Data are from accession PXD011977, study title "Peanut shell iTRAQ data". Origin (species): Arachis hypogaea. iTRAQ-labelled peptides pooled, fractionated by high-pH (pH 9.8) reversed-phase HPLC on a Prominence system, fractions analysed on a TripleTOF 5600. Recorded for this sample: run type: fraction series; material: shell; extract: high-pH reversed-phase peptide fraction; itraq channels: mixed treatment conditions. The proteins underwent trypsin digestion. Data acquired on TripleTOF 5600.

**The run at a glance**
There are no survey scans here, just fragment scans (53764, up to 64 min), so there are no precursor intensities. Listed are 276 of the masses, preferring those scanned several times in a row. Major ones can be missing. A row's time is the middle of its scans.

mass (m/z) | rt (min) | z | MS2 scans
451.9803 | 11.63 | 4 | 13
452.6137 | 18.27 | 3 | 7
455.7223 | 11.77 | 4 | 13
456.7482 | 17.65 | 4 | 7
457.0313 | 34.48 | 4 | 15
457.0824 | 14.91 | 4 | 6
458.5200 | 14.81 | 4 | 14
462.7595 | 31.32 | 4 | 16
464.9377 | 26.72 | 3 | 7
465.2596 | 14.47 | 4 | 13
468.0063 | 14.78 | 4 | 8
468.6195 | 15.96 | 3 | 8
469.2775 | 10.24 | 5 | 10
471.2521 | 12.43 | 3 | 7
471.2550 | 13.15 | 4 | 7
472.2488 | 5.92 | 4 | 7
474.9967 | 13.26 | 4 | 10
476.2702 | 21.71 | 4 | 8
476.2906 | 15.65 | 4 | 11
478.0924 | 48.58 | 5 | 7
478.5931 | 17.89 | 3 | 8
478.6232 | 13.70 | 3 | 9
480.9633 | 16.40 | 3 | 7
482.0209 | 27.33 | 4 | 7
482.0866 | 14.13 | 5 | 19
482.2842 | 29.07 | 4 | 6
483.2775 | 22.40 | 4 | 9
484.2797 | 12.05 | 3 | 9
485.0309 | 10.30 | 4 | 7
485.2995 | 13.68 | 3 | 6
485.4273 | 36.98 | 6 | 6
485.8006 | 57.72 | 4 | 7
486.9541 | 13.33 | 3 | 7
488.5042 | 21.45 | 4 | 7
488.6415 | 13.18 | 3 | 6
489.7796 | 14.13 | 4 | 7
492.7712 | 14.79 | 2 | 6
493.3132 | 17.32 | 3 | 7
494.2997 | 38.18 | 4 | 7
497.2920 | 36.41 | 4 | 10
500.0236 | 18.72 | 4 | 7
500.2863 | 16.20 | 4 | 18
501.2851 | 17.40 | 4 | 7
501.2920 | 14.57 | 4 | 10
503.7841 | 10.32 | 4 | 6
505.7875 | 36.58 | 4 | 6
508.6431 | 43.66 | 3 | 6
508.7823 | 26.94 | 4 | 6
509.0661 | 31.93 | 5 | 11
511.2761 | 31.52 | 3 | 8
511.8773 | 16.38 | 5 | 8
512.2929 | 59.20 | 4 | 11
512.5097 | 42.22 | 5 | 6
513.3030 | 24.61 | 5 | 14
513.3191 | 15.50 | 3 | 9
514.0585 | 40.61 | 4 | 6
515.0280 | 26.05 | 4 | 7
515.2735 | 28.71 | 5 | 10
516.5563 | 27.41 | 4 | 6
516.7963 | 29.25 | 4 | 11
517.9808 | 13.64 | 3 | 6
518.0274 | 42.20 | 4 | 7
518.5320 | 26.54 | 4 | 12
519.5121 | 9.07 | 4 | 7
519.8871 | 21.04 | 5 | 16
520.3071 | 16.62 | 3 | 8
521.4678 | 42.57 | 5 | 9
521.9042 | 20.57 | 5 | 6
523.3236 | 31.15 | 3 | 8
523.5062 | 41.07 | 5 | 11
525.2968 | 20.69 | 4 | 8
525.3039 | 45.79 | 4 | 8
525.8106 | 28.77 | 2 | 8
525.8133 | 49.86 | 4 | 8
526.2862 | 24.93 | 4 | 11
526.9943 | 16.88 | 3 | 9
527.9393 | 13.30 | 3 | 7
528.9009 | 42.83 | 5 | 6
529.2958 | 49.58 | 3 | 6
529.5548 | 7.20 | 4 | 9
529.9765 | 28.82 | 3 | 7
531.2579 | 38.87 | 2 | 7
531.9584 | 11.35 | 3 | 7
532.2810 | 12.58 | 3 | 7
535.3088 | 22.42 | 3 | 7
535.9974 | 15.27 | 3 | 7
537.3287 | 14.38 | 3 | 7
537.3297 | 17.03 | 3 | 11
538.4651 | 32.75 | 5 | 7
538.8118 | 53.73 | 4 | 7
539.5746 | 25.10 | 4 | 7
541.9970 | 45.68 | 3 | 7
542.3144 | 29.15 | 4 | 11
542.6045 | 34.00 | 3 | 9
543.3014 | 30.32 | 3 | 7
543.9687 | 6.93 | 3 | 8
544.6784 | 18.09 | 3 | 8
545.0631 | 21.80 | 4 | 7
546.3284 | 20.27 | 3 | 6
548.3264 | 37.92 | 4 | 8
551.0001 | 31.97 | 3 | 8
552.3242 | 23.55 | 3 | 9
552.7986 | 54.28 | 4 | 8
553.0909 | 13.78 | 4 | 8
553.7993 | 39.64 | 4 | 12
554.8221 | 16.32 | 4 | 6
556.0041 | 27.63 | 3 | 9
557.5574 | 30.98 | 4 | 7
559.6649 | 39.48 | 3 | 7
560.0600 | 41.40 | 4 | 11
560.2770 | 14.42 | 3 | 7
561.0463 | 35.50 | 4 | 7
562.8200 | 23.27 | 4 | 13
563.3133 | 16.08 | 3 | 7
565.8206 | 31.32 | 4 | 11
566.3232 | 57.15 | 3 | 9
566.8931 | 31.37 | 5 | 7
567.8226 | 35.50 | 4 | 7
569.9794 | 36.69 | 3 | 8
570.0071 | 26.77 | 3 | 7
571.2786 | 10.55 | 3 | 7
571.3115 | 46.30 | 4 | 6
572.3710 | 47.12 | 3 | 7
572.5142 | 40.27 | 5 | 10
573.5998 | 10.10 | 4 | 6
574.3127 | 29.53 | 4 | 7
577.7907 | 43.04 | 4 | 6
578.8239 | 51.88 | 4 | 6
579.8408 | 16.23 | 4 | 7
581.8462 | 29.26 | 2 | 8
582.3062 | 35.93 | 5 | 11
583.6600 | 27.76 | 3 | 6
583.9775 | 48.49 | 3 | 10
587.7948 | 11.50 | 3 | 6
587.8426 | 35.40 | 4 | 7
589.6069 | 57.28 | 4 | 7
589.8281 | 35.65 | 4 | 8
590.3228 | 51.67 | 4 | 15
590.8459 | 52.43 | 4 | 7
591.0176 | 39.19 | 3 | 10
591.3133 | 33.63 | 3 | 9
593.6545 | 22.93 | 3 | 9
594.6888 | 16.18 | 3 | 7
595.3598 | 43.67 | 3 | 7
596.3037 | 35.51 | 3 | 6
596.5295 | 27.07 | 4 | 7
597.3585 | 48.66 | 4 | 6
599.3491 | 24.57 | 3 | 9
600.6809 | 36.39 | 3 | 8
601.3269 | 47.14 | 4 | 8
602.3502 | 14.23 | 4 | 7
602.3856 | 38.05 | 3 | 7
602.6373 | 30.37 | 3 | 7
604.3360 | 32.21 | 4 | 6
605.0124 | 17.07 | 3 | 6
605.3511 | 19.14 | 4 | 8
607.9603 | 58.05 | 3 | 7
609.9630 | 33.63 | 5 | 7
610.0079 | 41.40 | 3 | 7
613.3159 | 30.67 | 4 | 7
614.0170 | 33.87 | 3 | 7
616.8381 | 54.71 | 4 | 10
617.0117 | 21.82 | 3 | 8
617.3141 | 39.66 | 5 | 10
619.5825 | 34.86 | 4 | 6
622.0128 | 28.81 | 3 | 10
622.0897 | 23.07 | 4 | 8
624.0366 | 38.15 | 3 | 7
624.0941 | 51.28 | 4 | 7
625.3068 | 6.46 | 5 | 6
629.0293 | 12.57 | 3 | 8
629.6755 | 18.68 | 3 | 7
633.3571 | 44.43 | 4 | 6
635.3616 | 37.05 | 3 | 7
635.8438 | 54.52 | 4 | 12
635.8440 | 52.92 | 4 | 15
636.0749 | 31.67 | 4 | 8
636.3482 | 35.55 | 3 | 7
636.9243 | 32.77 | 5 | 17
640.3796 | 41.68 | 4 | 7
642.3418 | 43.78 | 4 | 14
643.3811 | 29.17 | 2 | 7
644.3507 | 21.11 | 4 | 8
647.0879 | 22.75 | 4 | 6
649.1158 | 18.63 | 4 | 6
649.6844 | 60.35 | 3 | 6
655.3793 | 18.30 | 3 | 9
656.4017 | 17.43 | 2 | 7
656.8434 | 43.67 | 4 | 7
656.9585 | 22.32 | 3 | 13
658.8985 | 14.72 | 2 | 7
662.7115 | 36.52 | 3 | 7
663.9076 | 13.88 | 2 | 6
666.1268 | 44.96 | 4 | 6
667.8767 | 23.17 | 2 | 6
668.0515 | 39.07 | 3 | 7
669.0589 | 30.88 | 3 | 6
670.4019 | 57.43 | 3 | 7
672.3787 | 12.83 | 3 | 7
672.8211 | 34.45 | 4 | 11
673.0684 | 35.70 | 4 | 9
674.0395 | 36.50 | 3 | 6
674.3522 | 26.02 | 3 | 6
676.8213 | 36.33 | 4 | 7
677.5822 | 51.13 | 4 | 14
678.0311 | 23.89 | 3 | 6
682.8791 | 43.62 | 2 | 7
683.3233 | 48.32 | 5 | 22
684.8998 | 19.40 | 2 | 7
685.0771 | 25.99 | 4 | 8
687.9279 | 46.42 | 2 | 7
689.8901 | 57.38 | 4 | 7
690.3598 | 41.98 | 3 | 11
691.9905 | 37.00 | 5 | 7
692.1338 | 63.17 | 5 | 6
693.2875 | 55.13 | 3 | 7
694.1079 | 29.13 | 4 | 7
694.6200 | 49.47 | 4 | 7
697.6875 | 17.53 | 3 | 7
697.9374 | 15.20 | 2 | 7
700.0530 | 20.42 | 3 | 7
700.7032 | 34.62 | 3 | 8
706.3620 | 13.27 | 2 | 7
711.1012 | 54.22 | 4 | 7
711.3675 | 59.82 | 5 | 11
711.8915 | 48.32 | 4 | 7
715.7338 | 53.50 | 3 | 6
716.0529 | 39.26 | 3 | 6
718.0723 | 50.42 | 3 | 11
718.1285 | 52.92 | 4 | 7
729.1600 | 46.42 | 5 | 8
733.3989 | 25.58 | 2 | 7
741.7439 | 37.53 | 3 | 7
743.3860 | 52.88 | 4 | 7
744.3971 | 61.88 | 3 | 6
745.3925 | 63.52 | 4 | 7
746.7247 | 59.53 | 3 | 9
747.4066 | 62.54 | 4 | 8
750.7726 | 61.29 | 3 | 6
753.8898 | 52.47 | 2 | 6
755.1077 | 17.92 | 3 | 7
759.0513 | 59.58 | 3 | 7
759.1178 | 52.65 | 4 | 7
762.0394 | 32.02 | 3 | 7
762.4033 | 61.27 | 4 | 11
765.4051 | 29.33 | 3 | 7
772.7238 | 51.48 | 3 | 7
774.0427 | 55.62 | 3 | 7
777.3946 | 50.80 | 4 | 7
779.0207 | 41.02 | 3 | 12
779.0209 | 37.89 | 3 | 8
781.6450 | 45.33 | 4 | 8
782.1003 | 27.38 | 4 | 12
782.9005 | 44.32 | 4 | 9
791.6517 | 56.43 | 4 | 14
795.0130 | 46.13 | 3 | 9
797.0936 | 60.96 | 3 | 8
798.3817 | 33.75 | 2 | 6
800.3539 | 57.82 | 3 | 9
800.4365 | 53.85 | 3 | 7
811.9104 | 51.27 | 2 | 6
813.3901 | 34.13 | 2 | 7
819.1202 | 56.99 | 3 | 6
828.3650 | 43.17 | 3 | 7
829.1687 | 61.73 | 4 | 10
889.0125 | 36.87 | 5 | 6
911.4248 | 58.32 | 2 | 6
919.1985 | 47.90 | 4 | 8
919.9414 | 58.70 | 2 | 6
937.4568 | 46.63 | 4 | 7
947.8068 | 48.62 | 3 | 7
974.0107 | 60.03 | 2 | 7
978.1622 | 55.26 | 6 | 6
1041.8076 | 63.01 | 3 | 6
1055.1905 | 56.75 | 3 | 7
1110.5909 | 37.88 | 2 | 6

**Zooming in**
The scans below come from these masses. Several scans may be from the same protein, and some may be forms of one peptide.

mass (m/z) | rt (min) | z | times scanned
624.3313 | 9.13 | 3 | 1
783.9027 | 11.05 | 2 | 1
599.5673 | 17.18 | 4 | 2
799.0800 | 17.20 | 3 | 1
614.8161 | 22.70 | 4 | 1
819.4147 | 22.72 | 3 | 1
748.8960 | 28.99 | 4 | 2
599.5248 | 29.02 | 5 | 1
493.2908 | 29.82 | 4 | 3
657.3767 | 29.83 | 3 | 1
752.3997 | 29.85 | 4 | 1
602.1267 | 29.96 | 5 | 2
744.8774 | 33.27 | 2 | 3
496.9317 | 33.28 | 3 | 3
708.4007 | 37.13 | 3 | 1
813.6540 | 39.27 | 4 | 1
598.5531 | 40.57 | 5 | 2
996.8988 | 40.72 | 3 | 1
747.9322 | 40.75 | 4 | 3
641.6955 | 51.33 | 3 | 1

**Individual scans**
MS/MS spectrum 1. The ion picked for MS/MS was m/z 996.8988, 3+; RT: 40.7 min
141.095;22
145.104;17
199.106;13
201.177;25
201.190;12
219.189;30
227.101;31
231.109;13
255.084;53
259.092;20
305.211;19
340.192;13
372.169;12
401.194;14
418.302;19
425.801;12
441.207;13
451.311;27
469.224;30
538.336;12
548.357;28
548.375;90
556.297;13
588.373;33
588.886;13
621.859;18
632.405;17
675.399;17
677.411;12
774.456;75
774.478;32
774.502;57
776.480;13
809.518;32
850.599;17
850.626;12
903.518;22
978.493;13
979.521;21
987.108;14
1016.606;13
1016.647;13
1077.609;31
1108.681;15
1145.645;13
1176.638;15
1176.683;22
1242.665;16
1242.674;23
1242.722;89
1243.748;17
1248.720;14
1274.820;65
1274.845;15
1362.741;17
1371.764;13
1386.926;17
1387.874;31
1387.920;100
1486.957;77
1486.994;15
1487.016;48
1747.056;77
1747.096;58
Fragment annotation: 451.311 is y1; 548.375 is y2; 677.411 is y3; 774.456 is y4; 903.518 is y5; 1016.606 is y6; 1145.645 is y7; 1242.674 is y8; 621.859 is y8 2+; 418.302 is b1; 850.599 is b2; 425.801 is b2 2+; 588.373 is b5 2+; 1274.820 is b6; 1387.920 is b7; 1486.994 is b8; 809.518 is b9 2+; 1747.056 is b10
Match: (+304.21)-LK(+304.21)PVEVLVMEPELEPEPK(+304.21) (prob. 0.99)

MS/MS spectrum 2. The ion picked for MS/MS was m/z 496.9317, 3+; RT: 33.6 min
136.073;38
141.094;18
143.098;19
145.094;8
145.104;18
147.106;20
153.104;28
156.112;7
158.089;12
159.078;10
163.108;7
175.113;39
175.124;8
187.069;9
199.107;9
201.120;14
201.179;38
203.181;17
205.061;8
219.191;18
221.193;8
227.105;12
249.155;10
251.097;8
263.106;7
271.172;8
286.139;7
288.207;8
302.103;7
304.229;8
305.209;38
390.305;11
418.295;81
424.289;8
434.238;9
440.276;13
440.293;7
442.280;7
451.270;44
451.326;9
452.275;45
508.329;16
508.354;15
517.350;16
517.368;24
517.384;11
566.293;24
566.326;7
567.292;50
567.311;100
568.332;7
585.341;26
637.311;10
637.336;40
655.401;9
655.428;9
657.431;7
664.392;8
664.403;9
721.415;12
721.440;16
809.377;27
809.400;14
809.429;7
Fragment annotation: 288.207 is y2; 451.270 is y3; 566.293 is y4; 637.336 is y5; 809.377 is y7; 452.275 is b1; 567.311 is b2; 271.172 is y2-NH3; 434.238 is y3-NH3; 424.289 is a1; 286.139 is int DLG; 136.073 is Y immonium
Match: (+304.21)-FDLGDADYLR (prob. 0.99)

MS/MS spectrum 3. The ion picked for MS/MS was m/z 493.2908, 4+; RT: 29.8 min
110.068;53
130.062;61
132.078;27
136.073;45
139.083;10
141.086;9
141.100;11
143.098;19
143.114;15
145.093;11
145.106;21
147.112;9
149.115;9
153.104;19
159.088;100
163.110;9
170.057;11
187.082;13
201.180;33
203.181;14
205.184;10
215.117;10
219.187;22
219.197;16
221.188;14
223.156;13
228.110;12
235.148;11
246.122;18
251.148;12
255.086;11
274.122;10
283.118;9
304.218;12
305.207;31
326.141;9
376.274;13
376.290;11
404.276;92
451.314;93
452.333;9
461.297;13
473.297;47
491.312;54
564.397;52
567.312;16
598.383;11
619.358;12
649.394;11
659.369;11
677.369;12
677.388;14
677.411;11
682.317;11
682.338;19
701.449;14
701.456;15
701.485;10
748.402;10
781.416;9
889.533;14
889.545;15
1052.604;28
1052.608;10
Fragment annotation: 451.314 is y1; 564.397 is y2; 701.456 is y3; 889.545 is y5; 1052.604 is y6; 404.276 is b1; 491.312 is b2; 677.388 is b3; 473.297 is b2-H2O; 659.369 is b3-H2O; 376.290 is a1; 649.394 is a3; 110.068 is H immonium; 136.073 is Y immonium; 159.088 is W immonium
Match: (+304.21)-VSWAAVYSTHLK(+304.21) (prob. 0.99)

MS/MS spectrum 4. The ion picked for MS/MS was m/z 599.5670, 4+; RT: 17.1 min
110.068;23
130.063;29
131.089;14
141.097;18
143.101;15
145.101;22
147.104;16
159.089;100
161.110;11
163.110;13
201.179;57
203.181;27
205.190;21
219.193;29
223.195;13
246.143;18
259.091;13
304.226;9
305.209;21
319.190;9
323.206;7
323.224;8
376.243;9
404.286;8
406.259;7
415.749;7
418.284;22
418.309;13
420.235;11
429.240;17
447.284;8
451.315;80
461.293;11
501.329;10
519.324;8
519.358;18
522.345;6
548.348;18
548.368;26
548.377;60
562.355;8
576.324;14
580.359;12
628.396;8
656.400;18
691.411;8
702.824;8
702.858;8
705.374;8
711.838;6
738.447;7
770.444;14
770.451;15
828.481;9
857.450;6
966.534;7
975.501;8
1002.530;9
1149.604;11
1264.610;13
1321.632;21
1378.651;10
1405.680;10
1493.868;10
Fragment annotation: 451.315 is y1; 548.368 is y2; 656.400 is b3; 770.444 is b4; 429.240 is b5 2+; 1264.610 is b8; 1321.632 is b9; 711.838 is b10 2+; 501.329 is b2-H2O; 420.235 is b5-H2O 2+; 1002.530 is b6-H2O; 702.824 is b10-H2O 2+; 628.396 is a3; 110.068 is H immonium; 159.089 is W immonium; 305.209 is tag ion
Match: (+304.21)-LTHNSYEDGTPAWAPK(+304.21) (prob. 0.98)

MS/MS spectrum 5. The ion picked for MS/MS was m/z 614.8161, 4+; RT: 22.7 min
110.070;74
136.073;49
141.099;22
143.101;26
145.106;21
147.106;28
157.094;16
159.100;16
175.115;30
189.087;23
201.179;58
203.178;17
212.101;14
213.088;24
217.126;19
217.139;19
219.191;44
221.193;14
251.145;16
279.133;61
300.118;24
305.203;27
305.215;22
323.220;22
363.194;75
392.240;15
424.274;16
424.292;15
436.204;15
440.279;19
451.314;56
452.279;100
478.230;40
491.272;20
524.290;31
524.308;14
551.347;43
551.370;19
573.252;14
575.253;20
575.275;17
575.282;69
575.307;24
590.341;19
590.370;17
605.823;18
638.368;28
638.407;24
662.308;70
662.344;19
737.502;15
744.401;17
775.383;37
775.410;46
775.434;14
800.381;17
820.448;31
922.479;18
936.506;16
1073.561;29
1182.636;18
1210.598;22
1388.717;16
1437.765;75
Fragment annotation: 363.194 is y3; 478.230 is y4; 575.282 is y5; 662.308 is y6; 775.383 is y7; 922.479 is y8; 452.279 is b1; 551.347 is b2; 936.506 is b6; 1073.561 is b7; 605.823 is b8 2+; 1437.765 is b10; 279.133 is y5-H2O 2+; 424.292 is a1; 300.118 is int SPD; 573.252 is int PNSHH; 110.070 is H immonium
Match: (+304.21)-FVSPNSHHLNPFLSPDSTR (prob. 0.99)

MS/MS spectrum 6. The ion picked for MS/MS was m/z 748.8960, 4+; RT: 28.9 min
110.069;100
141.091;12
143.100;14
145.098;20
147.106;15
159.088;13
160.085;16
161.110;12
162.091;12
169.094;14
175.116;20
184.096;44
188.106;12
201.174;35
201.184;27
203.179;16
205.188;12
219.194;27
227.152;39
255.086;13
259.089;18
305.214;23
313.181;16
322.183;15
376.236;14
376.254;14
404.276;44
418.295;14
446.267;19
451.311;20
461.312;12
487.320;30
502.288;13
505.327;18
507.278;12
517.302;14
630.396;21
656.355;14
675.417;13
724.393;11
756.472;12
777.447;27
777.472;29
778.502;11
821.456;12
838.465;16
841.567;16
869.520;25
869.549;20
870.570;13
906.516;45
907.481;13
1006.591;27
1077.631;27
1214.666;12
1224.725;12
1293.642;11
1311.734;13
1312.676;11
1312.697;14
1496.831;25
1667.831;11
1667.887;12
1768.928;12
Fragment annotation: 175.116 is y1; 446.267 is y4; 517.302 is y5; 630.396 is y6; 777.472 is y7; 906.516 is y8; 656.355 is y12 2+; 1667.831 is y16; 1768.928 is y17; 404.276 is b1; 505.327 is b2; 869.549 is b6; 1006.591 is b7; 1077.631 is b8; 1224.725 is b9; 487.320 is b2-H2O; 110.069 is H immonium; 305.214 is tag ion
Match: (+304.21)-VTPPGLHAFTPATSPGNHEFIAVATR (prob. 0.99)

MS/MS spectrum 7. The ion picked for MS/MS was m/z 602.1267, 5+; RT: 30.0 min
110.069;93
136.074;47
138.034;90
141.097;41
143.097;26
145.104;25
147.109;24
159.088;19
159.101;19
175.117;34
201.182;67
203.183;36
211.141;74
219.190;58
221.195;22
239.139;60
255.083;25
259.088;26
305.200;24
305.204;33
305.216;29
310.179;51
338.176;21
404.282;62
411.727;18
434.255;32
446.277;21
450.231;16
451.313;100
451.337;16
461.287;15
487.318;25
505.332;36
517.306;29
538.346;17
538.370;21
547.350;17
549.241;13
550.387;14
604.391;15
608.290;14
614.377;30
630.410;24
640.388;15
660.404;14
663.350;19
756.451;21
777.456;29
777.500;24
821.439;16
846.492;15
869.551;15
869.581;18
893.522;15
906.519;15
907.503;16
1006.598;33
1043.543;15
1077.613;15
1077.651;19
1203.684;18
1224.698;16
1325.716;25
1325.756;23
Fragment annotation: 175.117 is y1; 446.277 is y4; 517.306 is y5; 777.456 is y7; 906.519 is y8; 1043.543 is y9; 1325.716 is y12; 663.350 is y12 2+; 404.282 is b1; 505.332 is b2; 756.451 is b5; 869.551 is b6; 1006.598 is b7; 1077.651 is b8; 1224.698 is b9; 1325.756 is b10; 487.318 is b2-H2O; 549.241 is int PANHE; 110.069 is H immonium
Match: (+304.21)-VTPPGLHAFTPATSPANHEFIAVATR (prob. 0.99)

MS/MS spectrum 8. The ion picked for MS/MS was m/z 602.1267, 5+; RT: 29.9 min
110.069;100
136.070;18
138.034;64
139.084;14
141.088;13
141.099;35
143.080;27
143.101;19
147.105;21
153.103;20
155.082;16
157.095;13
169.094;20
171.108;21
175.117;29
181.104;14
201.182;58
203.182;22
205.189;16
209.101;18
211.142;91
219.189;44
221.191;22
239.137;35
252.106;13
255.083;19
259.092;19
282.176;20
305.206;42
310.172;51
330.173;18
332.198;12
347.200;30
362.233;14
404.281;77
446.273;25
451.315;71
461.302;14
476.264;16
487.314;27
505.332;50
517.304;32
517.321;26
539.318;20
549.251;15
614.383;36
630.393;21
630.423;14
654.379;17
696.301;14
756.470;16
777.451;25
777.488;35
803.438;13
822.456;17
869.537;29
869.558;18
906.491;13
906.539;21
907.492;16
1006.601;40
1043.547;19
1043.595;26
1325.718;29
The same precursor as scan 7 and at about the same time. Shared peaks include that scan's b6, b7, y1, y4, y5, y7, y9 and y12.
Fragment annotation: 175.117 is y1; 347.200 is y3; 446.273 is y4; 517.304 is y5; 630.393 is y6; 777.451 is y7; 906.491 is y8; 1043.547 is y9; 1325.718 is y12; 404.281 is b1; 505.332 is b2; 756.470 is b5; 869.537 is b6; 1006.601 is b7; 539.318 is b8 2+; 330.173 is y3-NH3; 487.314 is b2-H2O; 654.379 is b10-H2O 2+; 332.198 is int FIA; 476.264 is int PGLHA; 110.069 is H immonium
Match: (+304.21)-VTPPGLHAFTPATSPANHEFIAVATR (prob. 0.99)

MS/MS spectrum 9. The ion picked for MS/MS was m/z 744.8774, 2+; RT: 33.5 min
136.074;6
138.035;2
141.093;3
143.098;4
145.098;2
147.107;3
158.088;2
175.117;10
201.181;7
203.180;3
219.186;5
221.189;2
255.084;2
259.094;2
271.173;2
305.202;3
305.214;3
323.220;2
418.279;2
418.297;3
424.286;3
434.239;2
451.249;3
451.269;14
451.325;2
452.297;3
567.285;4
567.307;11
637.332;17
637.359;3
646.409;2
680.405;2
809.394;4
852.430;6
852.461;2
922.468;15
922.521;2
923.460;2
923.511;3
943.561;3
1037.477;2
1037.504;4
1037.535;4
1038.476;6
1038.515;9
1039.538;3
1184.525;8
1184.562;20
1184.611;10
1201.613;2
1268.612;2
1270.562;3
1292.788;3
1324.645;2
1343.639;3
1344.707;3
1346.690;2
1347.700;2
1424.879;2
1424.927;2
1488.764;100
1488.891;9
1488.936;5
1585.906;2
Same neutral mass as scan 2, at another charge and at about the same time. The peaks in common include that scan's b2, y3, y5 and y7.
Fragment annotation: 175.117 is y1; 451.269 is y3; 637.332 is y5; 809.394 is y7; 922.468 is y8; 1037.477 is y9; 567.307 is b2; 680.405 is b3; 852.430 is b5; 923.460 is b6; 1038.515 is b7; 271.173 is y2-NH3; 434.239 is y3-NH3; 424.286 is a1; 1488.764 is precursor; 136.074 is Y immonium; 305.214 is tag ion
Match: (+304.21)-FDLGDADYLR (prob. 0.99)

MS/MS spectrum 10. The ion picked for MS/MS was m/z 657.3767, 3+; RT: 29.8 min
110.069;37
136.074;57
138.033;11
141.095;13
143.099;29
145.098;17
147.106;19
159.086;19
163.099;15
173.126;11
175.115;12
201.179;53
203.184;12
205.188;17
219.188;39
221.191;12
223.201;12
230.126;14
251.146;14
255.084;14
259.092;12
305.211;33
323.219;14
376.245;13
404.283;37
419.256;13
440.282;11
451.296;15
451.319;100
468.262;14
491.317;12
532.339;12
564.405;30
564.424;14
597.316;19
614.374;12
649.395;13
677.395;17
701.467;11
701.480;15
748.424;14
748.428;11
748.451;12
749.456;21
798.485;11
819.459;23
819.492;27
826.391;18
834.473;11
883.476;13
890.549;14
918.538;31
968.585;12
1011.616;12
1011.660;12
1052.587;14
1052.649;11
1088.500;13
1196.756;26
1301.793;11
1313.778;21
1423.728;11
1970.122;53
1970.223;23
Same neutral mass as scan 3, in a different charge state and at about the same time. The peaks in common include scan 3's b1, b2, b3, y1, y2, y3 and y6.
Fragment annotation: 451.319 is y1; 564.405 is y2; 701.467 is y3; 1052.587 is y6; 404.283 is b1; 491.317 is b2; 677.395 is b3; 748.428 is b4; 819.459 is b5; 918.538 is b6; 649.395 is a3; 890.549 is a6; 110.069 is H immonium; 136.074 is Y immonium; 305.211 is tag ion
Match: (+304.21)-VSWAAVYSTHLK(+304.21) (prob. 0.99)

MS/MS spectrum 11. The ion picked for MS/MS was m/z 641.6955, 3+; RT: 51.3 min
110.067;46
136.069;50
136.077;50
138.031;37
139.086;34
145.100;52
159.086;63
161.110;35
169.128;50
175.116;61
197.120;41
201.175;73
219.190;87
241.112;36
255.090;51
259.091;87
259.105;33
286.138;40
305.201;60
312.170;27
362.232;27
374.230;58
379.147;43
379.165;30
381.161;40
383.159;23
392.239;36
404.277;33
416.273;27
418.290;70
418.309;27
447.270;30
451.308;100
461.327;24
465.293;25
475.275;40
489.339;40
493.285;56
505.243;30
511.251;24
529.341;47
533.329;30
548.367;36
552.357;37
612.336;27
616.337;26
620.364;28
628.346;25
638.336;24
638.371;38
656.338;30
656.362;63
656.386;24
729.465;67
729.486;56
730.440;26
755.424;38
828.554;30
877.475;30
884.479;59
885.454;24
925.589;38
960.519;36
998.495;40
Fragment annotation: 175.116 is y1; 529.341 is y5; 729.465 is y7; 925.589 is y9; 392.239 is b1; 493.285 is b2; 656.362 is b3; 755.424 is b4; 884.479 is b5; 998.495 is b6; 475.275 is b2-H2O; 638.336 is b3-H2O; 465.293 is a2; 136.077 is Y immonium
Match: (+304.21)-STYVENPVSLLGALR (prob. 0.99)

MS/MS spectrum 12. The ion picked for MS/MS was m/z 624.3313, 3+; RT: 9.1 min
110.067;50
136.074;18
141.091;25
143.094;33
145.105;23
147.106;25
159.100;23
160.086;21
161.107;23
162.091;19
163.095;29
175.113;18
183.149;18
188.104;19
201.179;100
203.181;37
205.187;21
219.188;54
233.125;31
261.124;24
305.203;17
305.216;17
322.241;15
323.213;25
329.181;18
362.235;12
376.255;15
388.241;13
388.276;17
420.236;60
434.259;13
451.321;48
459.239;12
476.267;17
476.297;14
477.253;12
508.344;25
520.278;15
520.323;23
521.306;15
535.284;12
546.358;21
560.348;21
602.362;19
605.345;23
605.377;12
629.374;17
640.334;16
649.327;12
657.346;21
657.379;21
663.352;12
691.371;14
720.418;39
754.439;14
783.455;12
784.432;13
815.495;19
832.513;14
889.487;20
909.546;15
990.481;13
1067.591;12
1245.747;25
Fragment annotation: 451.321 is y1; 508.344 is y2; 720.418 is y4; 329.181 is b3 2+; 459.239 is b5 2+; 605.345 is y3-H2O; 640.334 is b3-NH3; 629.374 is a3; 136.074 is Y immonium
Match: (+304.21)-TNHPYFSPDGK(+304.21) (prob. 0.98)

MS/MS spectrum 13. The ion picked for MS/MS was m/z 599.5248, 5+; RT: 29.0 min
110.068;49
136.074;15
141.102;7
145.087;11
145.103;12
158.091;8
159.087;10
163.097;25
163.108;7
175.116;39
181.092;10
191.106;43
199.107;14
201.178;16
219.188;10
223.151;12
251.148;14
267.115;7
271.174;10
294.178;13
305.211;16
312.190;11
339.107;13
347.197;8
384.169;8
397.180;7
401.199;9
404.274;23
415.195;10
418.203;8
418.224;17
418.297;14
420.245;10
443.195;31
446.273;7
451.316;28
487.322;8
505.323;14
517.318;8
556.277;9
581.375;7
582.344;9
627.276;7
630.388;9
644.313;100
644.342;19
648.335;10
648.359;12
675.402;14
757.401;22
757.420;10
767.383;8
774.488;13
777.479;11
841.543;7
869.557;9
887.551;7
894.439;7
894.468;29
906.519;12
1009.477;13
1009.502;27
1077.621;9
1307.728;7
Fragment annotation: 175.116 is y1; 347.197 is y3; 446.273 is y4; 517.318 is y5; 630.388 is y6; 906.519 is y8; 404.274 is b1; 505.323 is b2; 1077.621 is b8; 158.091 is y1-NH3; 487.322 is b2-H2O; 1307.728 is b10-H2O; 110.068 is H immonium; 305.211 is tag ion
Match: (+304.21)-VTPPGLHAFTPATSPGNHEFIAVATR selected as M+1 (prob. 0.75); alternatively (+304.21)-VTPPGLHAFTPATSPGN(+0.98)HEFIAVATR (prob. 0.10)

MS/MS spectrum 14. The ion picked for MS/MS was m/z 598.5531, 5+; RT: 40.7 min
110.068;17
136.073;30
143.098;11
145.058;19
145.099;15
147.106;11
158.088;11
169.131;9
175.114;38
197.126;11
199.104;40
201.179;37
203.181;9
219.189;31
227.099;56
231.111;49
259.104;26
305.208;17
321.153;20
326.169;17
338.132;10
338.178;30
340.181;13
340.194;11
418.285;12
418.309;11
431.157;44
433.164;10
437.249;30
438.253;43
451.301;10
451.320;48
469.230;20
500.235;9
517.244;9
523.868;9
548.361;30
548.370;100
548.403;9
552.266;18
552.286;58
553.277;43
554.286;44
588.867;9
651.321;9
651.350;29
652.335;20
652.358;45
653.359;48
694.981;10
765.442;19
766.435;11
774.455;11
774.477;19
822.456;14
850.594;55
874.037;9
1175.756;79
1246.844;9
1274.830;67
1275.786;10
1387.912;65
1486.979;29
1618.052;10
Same neutral mass as scan 1, at another charge and at about the same time. Recurring here: scan 1's b2, b6, b7, b8, y1 and y2.
Fragment annotation: 451.320 is y1; 548.370 is y2; 774.477 is y4; 850.594 is b2; 523.868 is b4 2+; 1175.756 is b5; 1274.830 is b6; 1387.912 is b7; 1486.979 is b8; 1618.052 is b9; 874.037 is b10 2+; 326.169 is int PVE; 469.230 is int EPEL
Match: (+304.21)-LK(+304.21)PVEVLVMEPELEPEPK(+304.21) (prob. 0.99)

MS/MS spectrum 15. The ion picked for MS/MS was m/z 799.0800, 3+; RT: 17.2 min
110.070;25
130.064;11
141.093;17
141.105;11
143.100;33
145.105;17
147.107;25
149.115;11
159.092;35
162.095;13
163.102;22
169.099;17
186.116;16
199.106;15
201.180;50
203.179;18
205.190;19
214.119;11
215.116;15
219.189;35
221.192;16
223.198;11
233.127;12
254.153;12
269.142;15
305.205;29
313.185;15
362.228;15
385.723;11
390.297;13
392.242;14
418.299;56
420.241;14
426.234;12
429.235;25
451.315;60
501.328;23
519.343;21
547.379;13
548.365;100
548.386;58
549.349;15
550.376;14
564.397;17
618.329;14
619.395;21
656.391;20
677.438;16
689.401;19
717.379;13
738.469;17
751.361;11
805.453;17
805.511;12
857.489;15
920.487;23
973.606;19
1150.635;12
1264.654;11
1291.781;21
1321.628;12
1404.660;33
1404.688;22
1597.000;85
The same neutral mass as scan 4, in a different charge state and at about the same time. Shared peaks include scan 4's b3, b5 2+, b9, y1 and y2.
Fragment annotation: 451.315 is y1; 548.365 is y2; 619.395 is y3; 418.299 is b1; 519.343 is b2; 656.391 is b3; 385.723 is b4 2+; 857.489 is b5; 429.235 is b5 2+; 1321.628 is b9; 501.328 is b2-H2O; 420.241 is b5-H2O 2+; 1404.660 is b10-H2O; 751.361 is b11-H2O 2+; 390.297 is a1; 110.070 is H immonium; 159.092 is W immonium
Match: (+304.21)-LTHNSYEDGTPAWAPK(+304.21) (prob. 0.99)

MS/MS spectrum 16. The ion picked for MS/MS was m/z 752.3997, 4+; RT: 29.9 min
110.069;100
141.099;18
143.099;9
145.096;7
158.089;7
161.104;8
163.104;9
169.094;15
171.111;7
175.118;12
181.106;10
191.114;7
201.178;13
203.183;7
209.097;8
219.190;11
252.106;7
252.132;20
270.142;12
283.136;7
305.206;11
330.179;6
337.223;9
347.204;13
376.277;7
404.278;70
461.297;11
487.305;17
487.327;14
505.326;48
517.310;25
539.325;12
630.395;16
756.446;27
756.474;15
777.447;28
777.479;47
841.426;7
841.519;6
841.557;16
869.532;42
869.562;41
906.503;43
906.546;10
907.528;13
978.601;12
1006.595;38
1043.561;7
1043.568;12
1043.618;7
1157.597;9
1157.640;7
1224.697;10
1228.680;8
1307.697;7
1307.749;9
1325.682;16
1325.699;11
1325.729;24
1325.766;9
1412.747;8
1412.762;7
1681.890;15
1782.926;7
The same neutral mass as scan 7, in a different charge state and at about the same time. The peaks in common include that scan's b9, b10, y1, y5, y7, y8, y9 and y12.
Fragment annotation: 175.118 is y1; 347.204 is y3; 517.310 is y5; 630.395 is y6; 777.447 is y7; 906.503 is y8; 1043.561 is y9; 1157.597 is y10; 1325.699 is y12; 1412.747 is y13; 841.426 is y16 2+; 1782.926 is y17; 404.278 is b1; 505.326 is b2; 756.446 is b5; 869.532 is b6; 1006.595 is b7; 539.325 is b8 2+; 1224.697 is b9; 1325.766 is b10; 1681.890 is b14; 158.089 is y1-NH3; 330.179 is y3-NH3; 1307.697 is y12-H2O; 487.327 is b2-H2O; 1307.749 is b10-H2O; 978.601 is a7; 171.111 is int GL; 252.106 is int NH; 252.132 is int PPG; 270.142 is int TPA; 110.069 is H immonium
Match: (+304.21)-VTPPGLHAFTPATSPANHEFIAVATR (prob. 0.99)

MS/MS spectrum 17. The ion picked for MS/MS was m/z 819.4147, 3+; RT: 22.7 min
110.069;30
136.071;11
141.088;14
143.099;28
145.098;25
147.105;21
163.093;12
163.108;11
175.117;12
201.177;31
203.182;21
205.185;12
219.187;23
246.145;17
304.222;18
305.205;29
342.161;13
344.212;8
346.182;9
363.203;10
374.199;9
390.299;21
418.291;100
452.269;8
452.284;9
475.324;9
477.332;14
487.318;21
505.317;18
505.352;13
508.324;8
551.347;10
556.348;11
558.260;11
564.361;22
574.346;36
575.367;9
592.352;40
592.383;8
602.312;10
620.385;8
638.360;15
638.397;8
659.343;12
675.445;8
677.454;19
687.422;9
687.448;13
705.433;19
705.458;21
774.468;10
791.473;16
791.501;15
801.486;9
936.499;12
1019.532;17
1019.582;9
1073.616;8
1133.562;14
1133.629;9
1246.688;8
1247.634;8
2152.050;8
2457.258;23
The same neutral mass as scan 5, in a different charge state and at about the same time. Shared peaks include that scan's b1, b2, b6 and y3.
Fragment annotation: 175.117 is y1; 363.203 is y3; 1019.532 is y9; 1133.562 is y10; 452.284 is b1; 551.347 is b2; 936.499 is b6; 558.260 is y5-NH3; 110.069 is H immonium
Match: (+304.21)-FVSPNSHHLNPFLSPDSTR (prob. 0.90)

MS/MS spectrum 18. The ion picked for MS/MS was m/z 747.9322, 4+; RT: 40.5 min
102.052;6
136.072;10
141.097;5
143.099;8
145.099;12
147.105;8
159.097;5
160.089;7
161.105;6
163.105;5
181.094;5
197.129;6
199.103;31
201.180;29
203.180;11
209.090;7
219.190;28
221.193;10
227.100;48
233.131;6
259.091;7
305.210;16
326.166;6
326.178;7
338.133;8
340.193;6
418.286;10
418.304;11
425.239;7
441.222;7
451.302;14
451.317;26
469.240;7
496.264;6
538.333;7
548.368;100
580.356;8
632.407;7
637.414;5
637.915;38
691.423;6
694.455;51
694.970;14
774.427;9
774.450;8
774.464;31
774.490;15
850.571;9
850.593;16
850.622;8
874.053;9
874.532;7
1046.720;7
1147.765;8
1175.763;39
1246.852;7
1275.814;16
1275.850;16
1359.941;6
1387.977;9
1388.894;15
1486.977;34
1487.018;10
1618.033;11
Same neutral mass as scan 1, at another charge and at about the same time. Recurring here: that scan's b1, b2, b8, y1, y2 and y4.
Fragment annotation: 451.317 is y1; 548.368 is y2; 774.464 is y4; 418.304 is b1; 850.593 is b2; 1046.720 is b4; 1175.763 is b5; 637.915 is b6 2+; 694.455 is b7 2+; 1486.977 is b8; 1618.033 is b9; 874.053 is b10 2+; 1147.765 is a5; 197.129 is int PV; 209.090 is int EP-H2O; 227.100 is int EP; 425.239 is int PVEV; 305.210 is tag ion
Match: (+304.21)-LK(+304.21)PVEVLVMEPELEPEPK(+304.21) (prob. 0.99)

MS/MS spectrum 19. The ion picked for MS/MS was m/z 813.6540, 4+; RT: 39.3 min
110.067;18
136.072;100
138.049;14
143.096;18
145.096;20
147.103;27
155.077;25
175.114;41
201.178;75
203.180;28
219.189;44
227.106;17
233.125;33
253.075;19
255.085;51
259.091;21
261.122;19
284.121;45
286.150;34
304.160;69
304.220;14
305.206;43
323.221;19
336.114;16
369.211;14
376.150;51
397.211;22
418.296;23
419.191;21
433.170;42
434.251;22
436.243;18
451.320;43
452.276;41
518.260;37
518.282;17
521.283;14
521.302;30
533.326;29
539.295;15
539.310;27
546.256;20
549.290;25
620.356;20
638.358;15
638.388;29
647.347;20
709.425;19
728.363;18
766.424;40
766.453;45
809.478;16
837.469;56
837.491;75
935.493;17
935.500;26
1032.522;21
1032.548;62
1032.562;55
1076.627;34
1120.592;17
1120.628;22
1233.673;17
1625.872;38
Fragment annotation: 451.320 is y1; 935.500 is y5; 1032.548 is y6; 452.276 is b1; 539.310 is b2; 638.388 is b3; 766.453 is b4; 837.469 is b5; 1120.592 is b8; 1233.673 is b9; 728.363 is y9-H2O 2+; 521.302 is b2-H2O; 809.478 is a5; 284.121 is int PGE; 376.150 is int PYN(+0.98); 433.170 is int PYN(+0.98)G; 546.256 is int PYN(+0.98)GI
Match: (+304.21)-FSVQAPGEIPYN(+0.98)GIYYDPPEEEK(+304.21) (prob. 0.70); alternatively (+304.21)-FSVQAPGEIPYNGIYYDPPEEEK(+304.21) selected as M+1 (prob. 0.20)

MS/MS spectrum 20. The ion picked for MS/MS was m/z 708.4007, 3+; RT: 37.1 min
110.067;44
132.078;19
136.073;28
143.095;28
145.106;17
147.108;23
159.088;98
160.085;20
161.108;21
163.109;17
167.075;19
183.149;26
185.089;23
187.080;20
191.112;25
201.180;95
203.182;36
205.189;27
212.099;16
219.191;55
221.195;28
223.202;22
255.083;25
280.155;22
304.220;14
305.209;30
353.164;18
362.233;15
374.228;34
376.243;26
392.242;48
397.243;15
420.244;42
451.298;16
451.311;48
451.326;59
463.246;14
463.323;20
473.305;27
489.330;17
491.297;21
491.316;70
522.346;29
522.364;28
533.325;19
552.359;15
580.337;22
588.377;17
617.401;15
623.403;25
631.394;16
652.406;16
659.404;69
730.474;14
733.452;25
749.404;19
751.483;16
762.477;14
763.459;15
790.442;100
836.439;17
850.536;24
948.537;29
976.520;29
Fragment annotation: 451.311 is y1; 522.364 is y2; 623.403 is y3; 850.536 is y5; 392.242 is b1; 491.316 is b2; 588.377 is b3; 659.404 is b4; 790.442 is b5; 976.520 is b6; 733.452 is y4-H2O; 473.305 is b2-H2O; 463.323 is a2; 397.243 is int PSLV
Match: (+304.21)-SVPAMWPSLVQTAK(+304.21) (prob. 0.99)

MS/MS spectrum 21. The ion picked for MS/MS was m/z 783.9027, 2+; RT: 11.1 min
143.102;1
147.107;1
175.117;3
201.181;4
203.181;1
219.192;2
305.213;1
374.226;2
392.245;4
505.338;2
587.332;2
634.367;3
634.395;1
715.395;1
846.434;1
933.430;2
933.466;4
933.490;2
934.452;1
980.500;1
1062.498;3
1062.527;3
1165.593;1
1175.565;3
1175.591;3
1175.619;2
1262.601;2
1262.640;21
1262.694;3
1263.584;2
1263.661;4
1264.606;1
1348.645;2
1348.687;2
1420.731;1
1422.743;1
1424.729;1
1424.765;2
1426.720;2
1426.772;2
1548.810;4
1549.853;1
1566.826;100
Fragment annotation: 175.117 is y1; 587.332 is y5; 715.395 is y6; 846.434 is y7; 933.466 is y8; 1062.498 is y9; 1175.591 is y10; 392.245 is b1; 505.338 is b2; 634.367 is b3; 980.500 is b6; 1165.593 is b8; 1566.826 is precursor; 305.213 is tag ion
Match: (+304.21)-SLESMQANVQR (prob. 0.90)

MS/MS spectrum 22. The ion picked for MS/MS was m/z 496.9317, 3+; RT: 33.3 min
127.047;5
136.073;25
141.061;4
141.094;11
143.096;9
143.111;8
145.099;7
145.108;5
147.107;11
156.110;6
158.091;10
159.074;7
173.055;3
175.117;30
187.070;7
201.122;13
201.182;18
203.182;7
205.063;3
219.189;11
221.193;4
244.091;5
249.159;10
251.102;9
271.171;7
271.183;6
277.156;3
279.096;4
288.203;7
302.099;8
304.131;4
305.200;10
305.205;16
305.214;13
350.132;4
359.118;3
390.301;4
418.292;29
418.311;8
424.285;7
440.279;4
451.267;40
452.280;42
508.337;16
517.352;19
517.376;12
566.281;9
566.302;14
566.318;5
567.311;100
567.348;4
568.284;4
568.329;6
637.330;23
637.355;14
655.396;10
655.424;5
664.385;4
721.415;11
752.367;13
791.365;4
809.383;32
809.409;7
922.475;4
Same precursor as scan 2 and at about the same time. Shared peaks include that scan's b1, b2, y2, y3, y4, y5 and y7.
Fragment annotation: 175.117 is y1; 288.203 is y2; 451.267 is y3; 566.302 is y4; 637.330 is y5; 752.367 is y6; 809.383 is y7; 922.475 is y8; 452.280 is b1; 567.311 is b2; 158.091 is y1-NH3; 271.171 is y2-NH3; 791.365 is y7-H2O; 424.285 is a1; 173.055 is int GD; 187.070 is int DA; 249.159 is int YL-CO; 277.156 is int YL; 302.099 is int DAD; 359.118 is int GDAD; 136.073 is Y immonium; 305.214 is tag ion
Match: (+304.21)-FDLGDADYLR (prob. 0.99)

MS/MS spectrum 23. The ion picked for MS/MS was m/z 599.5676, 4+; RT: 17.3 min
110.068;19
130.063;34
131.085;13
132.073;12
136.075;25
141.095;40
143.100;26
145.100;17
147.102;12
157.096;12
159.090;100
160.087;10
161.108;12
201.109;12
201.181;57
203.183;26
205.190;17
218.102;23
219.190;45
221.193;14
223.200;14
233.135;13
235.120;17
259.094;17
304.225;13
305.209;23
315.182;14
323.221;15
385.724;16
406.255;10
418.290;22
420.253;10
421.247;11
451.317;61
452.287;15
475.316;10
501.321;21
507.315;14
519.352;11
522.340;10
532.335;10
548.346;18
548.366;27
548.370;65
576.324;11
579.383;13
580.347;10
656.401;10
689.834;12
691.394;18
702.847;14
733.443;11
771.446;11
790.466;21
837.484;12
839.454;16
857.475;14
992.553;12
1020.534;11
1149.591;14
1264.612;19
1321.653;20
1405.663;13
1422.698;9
The same precursor as scan 4 and at about the same time. Shared peaks include scan 4's b3, b8, b9, y1 and y2.
Fragment annotation: 451.317 is y1; 548.370 is y2; 418.290 is b1; 519.352 is b2; 656.401 is b3; 385.724 is b4 2+; 857.475 is b5; 1020.534 is b6; 1149.591 is b7; 1264.612 is b8; 1321.653 is b9; 1422.698 is b10; 839.454 is b5-H2O; 1405.663 is b10-NH3; 702.847 is b10-H2O 2+; 136.075 is Y immonium; 159.090 is W immonium
Match: (+304.21)-LTHNSYEDGTPAWAPK(+304.21) (prob. 0.99)

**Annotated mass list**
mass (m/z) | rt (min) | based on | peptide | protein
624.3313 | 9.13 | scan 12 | (+304.21)-TNHPYFSPDGK(+304.21) | Dipeptidylpeptidase IV N-terminal domain-containing protein (A0A445BT13)
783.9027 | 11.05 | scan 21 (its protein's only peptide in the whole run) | (+304.21)-SLESMQANVQR | 60S ribosomal protein L13 (A0A445B795) (rests on one peptide)
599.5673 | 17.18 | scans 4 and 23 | (+304.21)-LTHNSYEDGTPAWAPK(+304.21) | Dipeptidylpeptidase IV N-terminal domain-containing protein (A0A445BT13)
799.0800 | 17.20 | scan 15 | (+304.21)-LTHNSYEDGTPAWAPK(+304.21) | Dipeptidylpeptidase IV N-terminal domain-containing protein (A0A445BT13)
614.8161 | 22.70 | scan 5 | (+304.21)-FVSPNSHHLNPFLSPDSTR | Dipeptidylpeptidase IV N-terminal domain-containing protein (A0A445BT13)
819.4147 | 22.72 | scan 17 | (+304.21)-FVSPNSHHLNPFLSPDSTR | Dipeptidylpeptidase IV N-terminal domain-containing protein (A0A445BT13)
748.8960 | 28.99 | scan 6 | (+304.21)-VTPPGLHAFTPATSPGNHEFIAVATR | a variant or close relative of Dipeptidylpeptidase IV N-terminal domain-containing protein (A0A445BT13)
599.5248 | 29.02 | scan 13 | (+304.21)-VTPPGLHAFTPATSPGNHEFIAVATR selected as M+1 (uncertain) | a variant or close relative of Dipeptidylpeptidase IV N-terminal domain-containing protein (A0A445BT13)
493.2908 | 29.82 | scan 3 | (+304.21)-VSWAAVYSTHLK(+304.21) | Dipeptidylpeptidase IV N-terminal domain-containing protein (A0A445BT13)
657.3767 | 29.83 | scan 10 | (+304.21)-VSWAAVYSTHLK(+304.21) | Dipeptidylpeptidase IV N-terminal domain-containing protein (A0A445BT13)
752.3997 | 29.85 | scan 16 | (+304.21)-VTPPGLHAFTPATSPANHEFIAVATR | Dipeptidylpeptidase IV N-terminal domain-containing protein (A0A445BT13)
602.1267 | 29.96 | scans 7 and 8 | (+304.21)-VTPPGLHAFTPATSPANHEFIAVATR | Dipeptidylpeptidase IV N-terminal domain-containing protein (A0A445BT13)
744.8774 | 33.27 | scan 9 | (+304.21)-FDLGDADYLR | 1,4-alpha-glucan-branching enzyme 1, chloroplastic/amyloplastic (A0A445CQC8)
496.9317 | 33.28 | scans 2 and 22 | (+304.21)-FDLGDADYLR | 1,4-alpha-glucan-branching enzyme 1, chloroplastic/amyloplastic (A0A445CQC8)
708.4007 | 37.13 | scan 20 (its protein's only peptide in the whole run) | (+304.21)-SVPAMWPSLVQTAK(+304.21) | Beta-galactosidase (A0A444XXM2) (rests on one peptide)
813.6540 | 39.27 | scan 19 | (+304.21)-FSVQAPGEIPYN(+0.98)GIYYDPPEEEK(+304.21) (uncertain) | 1,4-alpha-glucan-branching enzyme 1, chloroplastic/amyloplastic (A0A445CQC8)
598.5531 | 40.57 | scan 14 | (+304.21)-LK(+304.21)PVEVLVMEPELEPEPK(+304.21) | 1,4-alpha-glucan-branching enzyme 1, chloroplastic/amyloplastic (A0A445CQC8)
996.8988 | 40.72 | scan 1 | (+304.21)-LK(+304.21)PVEVLVMEPELEPEPK(+304.21) | 1,4-alpha-glucan-branching enzyme 1, chloroplastic/amyloplastic (A0A445CQC8)
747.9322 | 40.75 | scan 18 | (+304.21)-LK(+304.21)PVEVLVMEPELEPEPK(+304.21) | 1,4-alpha-glucan-branching enzyme 1, chloroplastic/amyloplastic (A0A445CQC8)
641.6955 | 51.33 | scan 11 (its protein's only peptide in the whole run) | (+304.21)-STYVENPVSLLGALR | ATP-dependent DNA helicase 2 subunit KU80 (A0A445E9Q4) (rests on one peptide)

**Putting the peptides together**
- Scans 1, 2, 9, 14, 18, 19 and 22: 3 peptides of 1,4-alpha-glucan-branching enzyme 1, chloroplastic/amyloplastic (Ahy_A06g028110, A0A445CQC8). These scans cover residues 299-321, 715-724 and 861-878 of its 896 residues.
- Scans 3, 4, 5, 6, 7, 8, 10, 12, 13, 15, 16, 17 and 23: 6 peptides of Dipeptidylpeptidase IV N-terminal domain-containing protein (Ahy_A08g038268, A0A445BT13) or of its close relatives.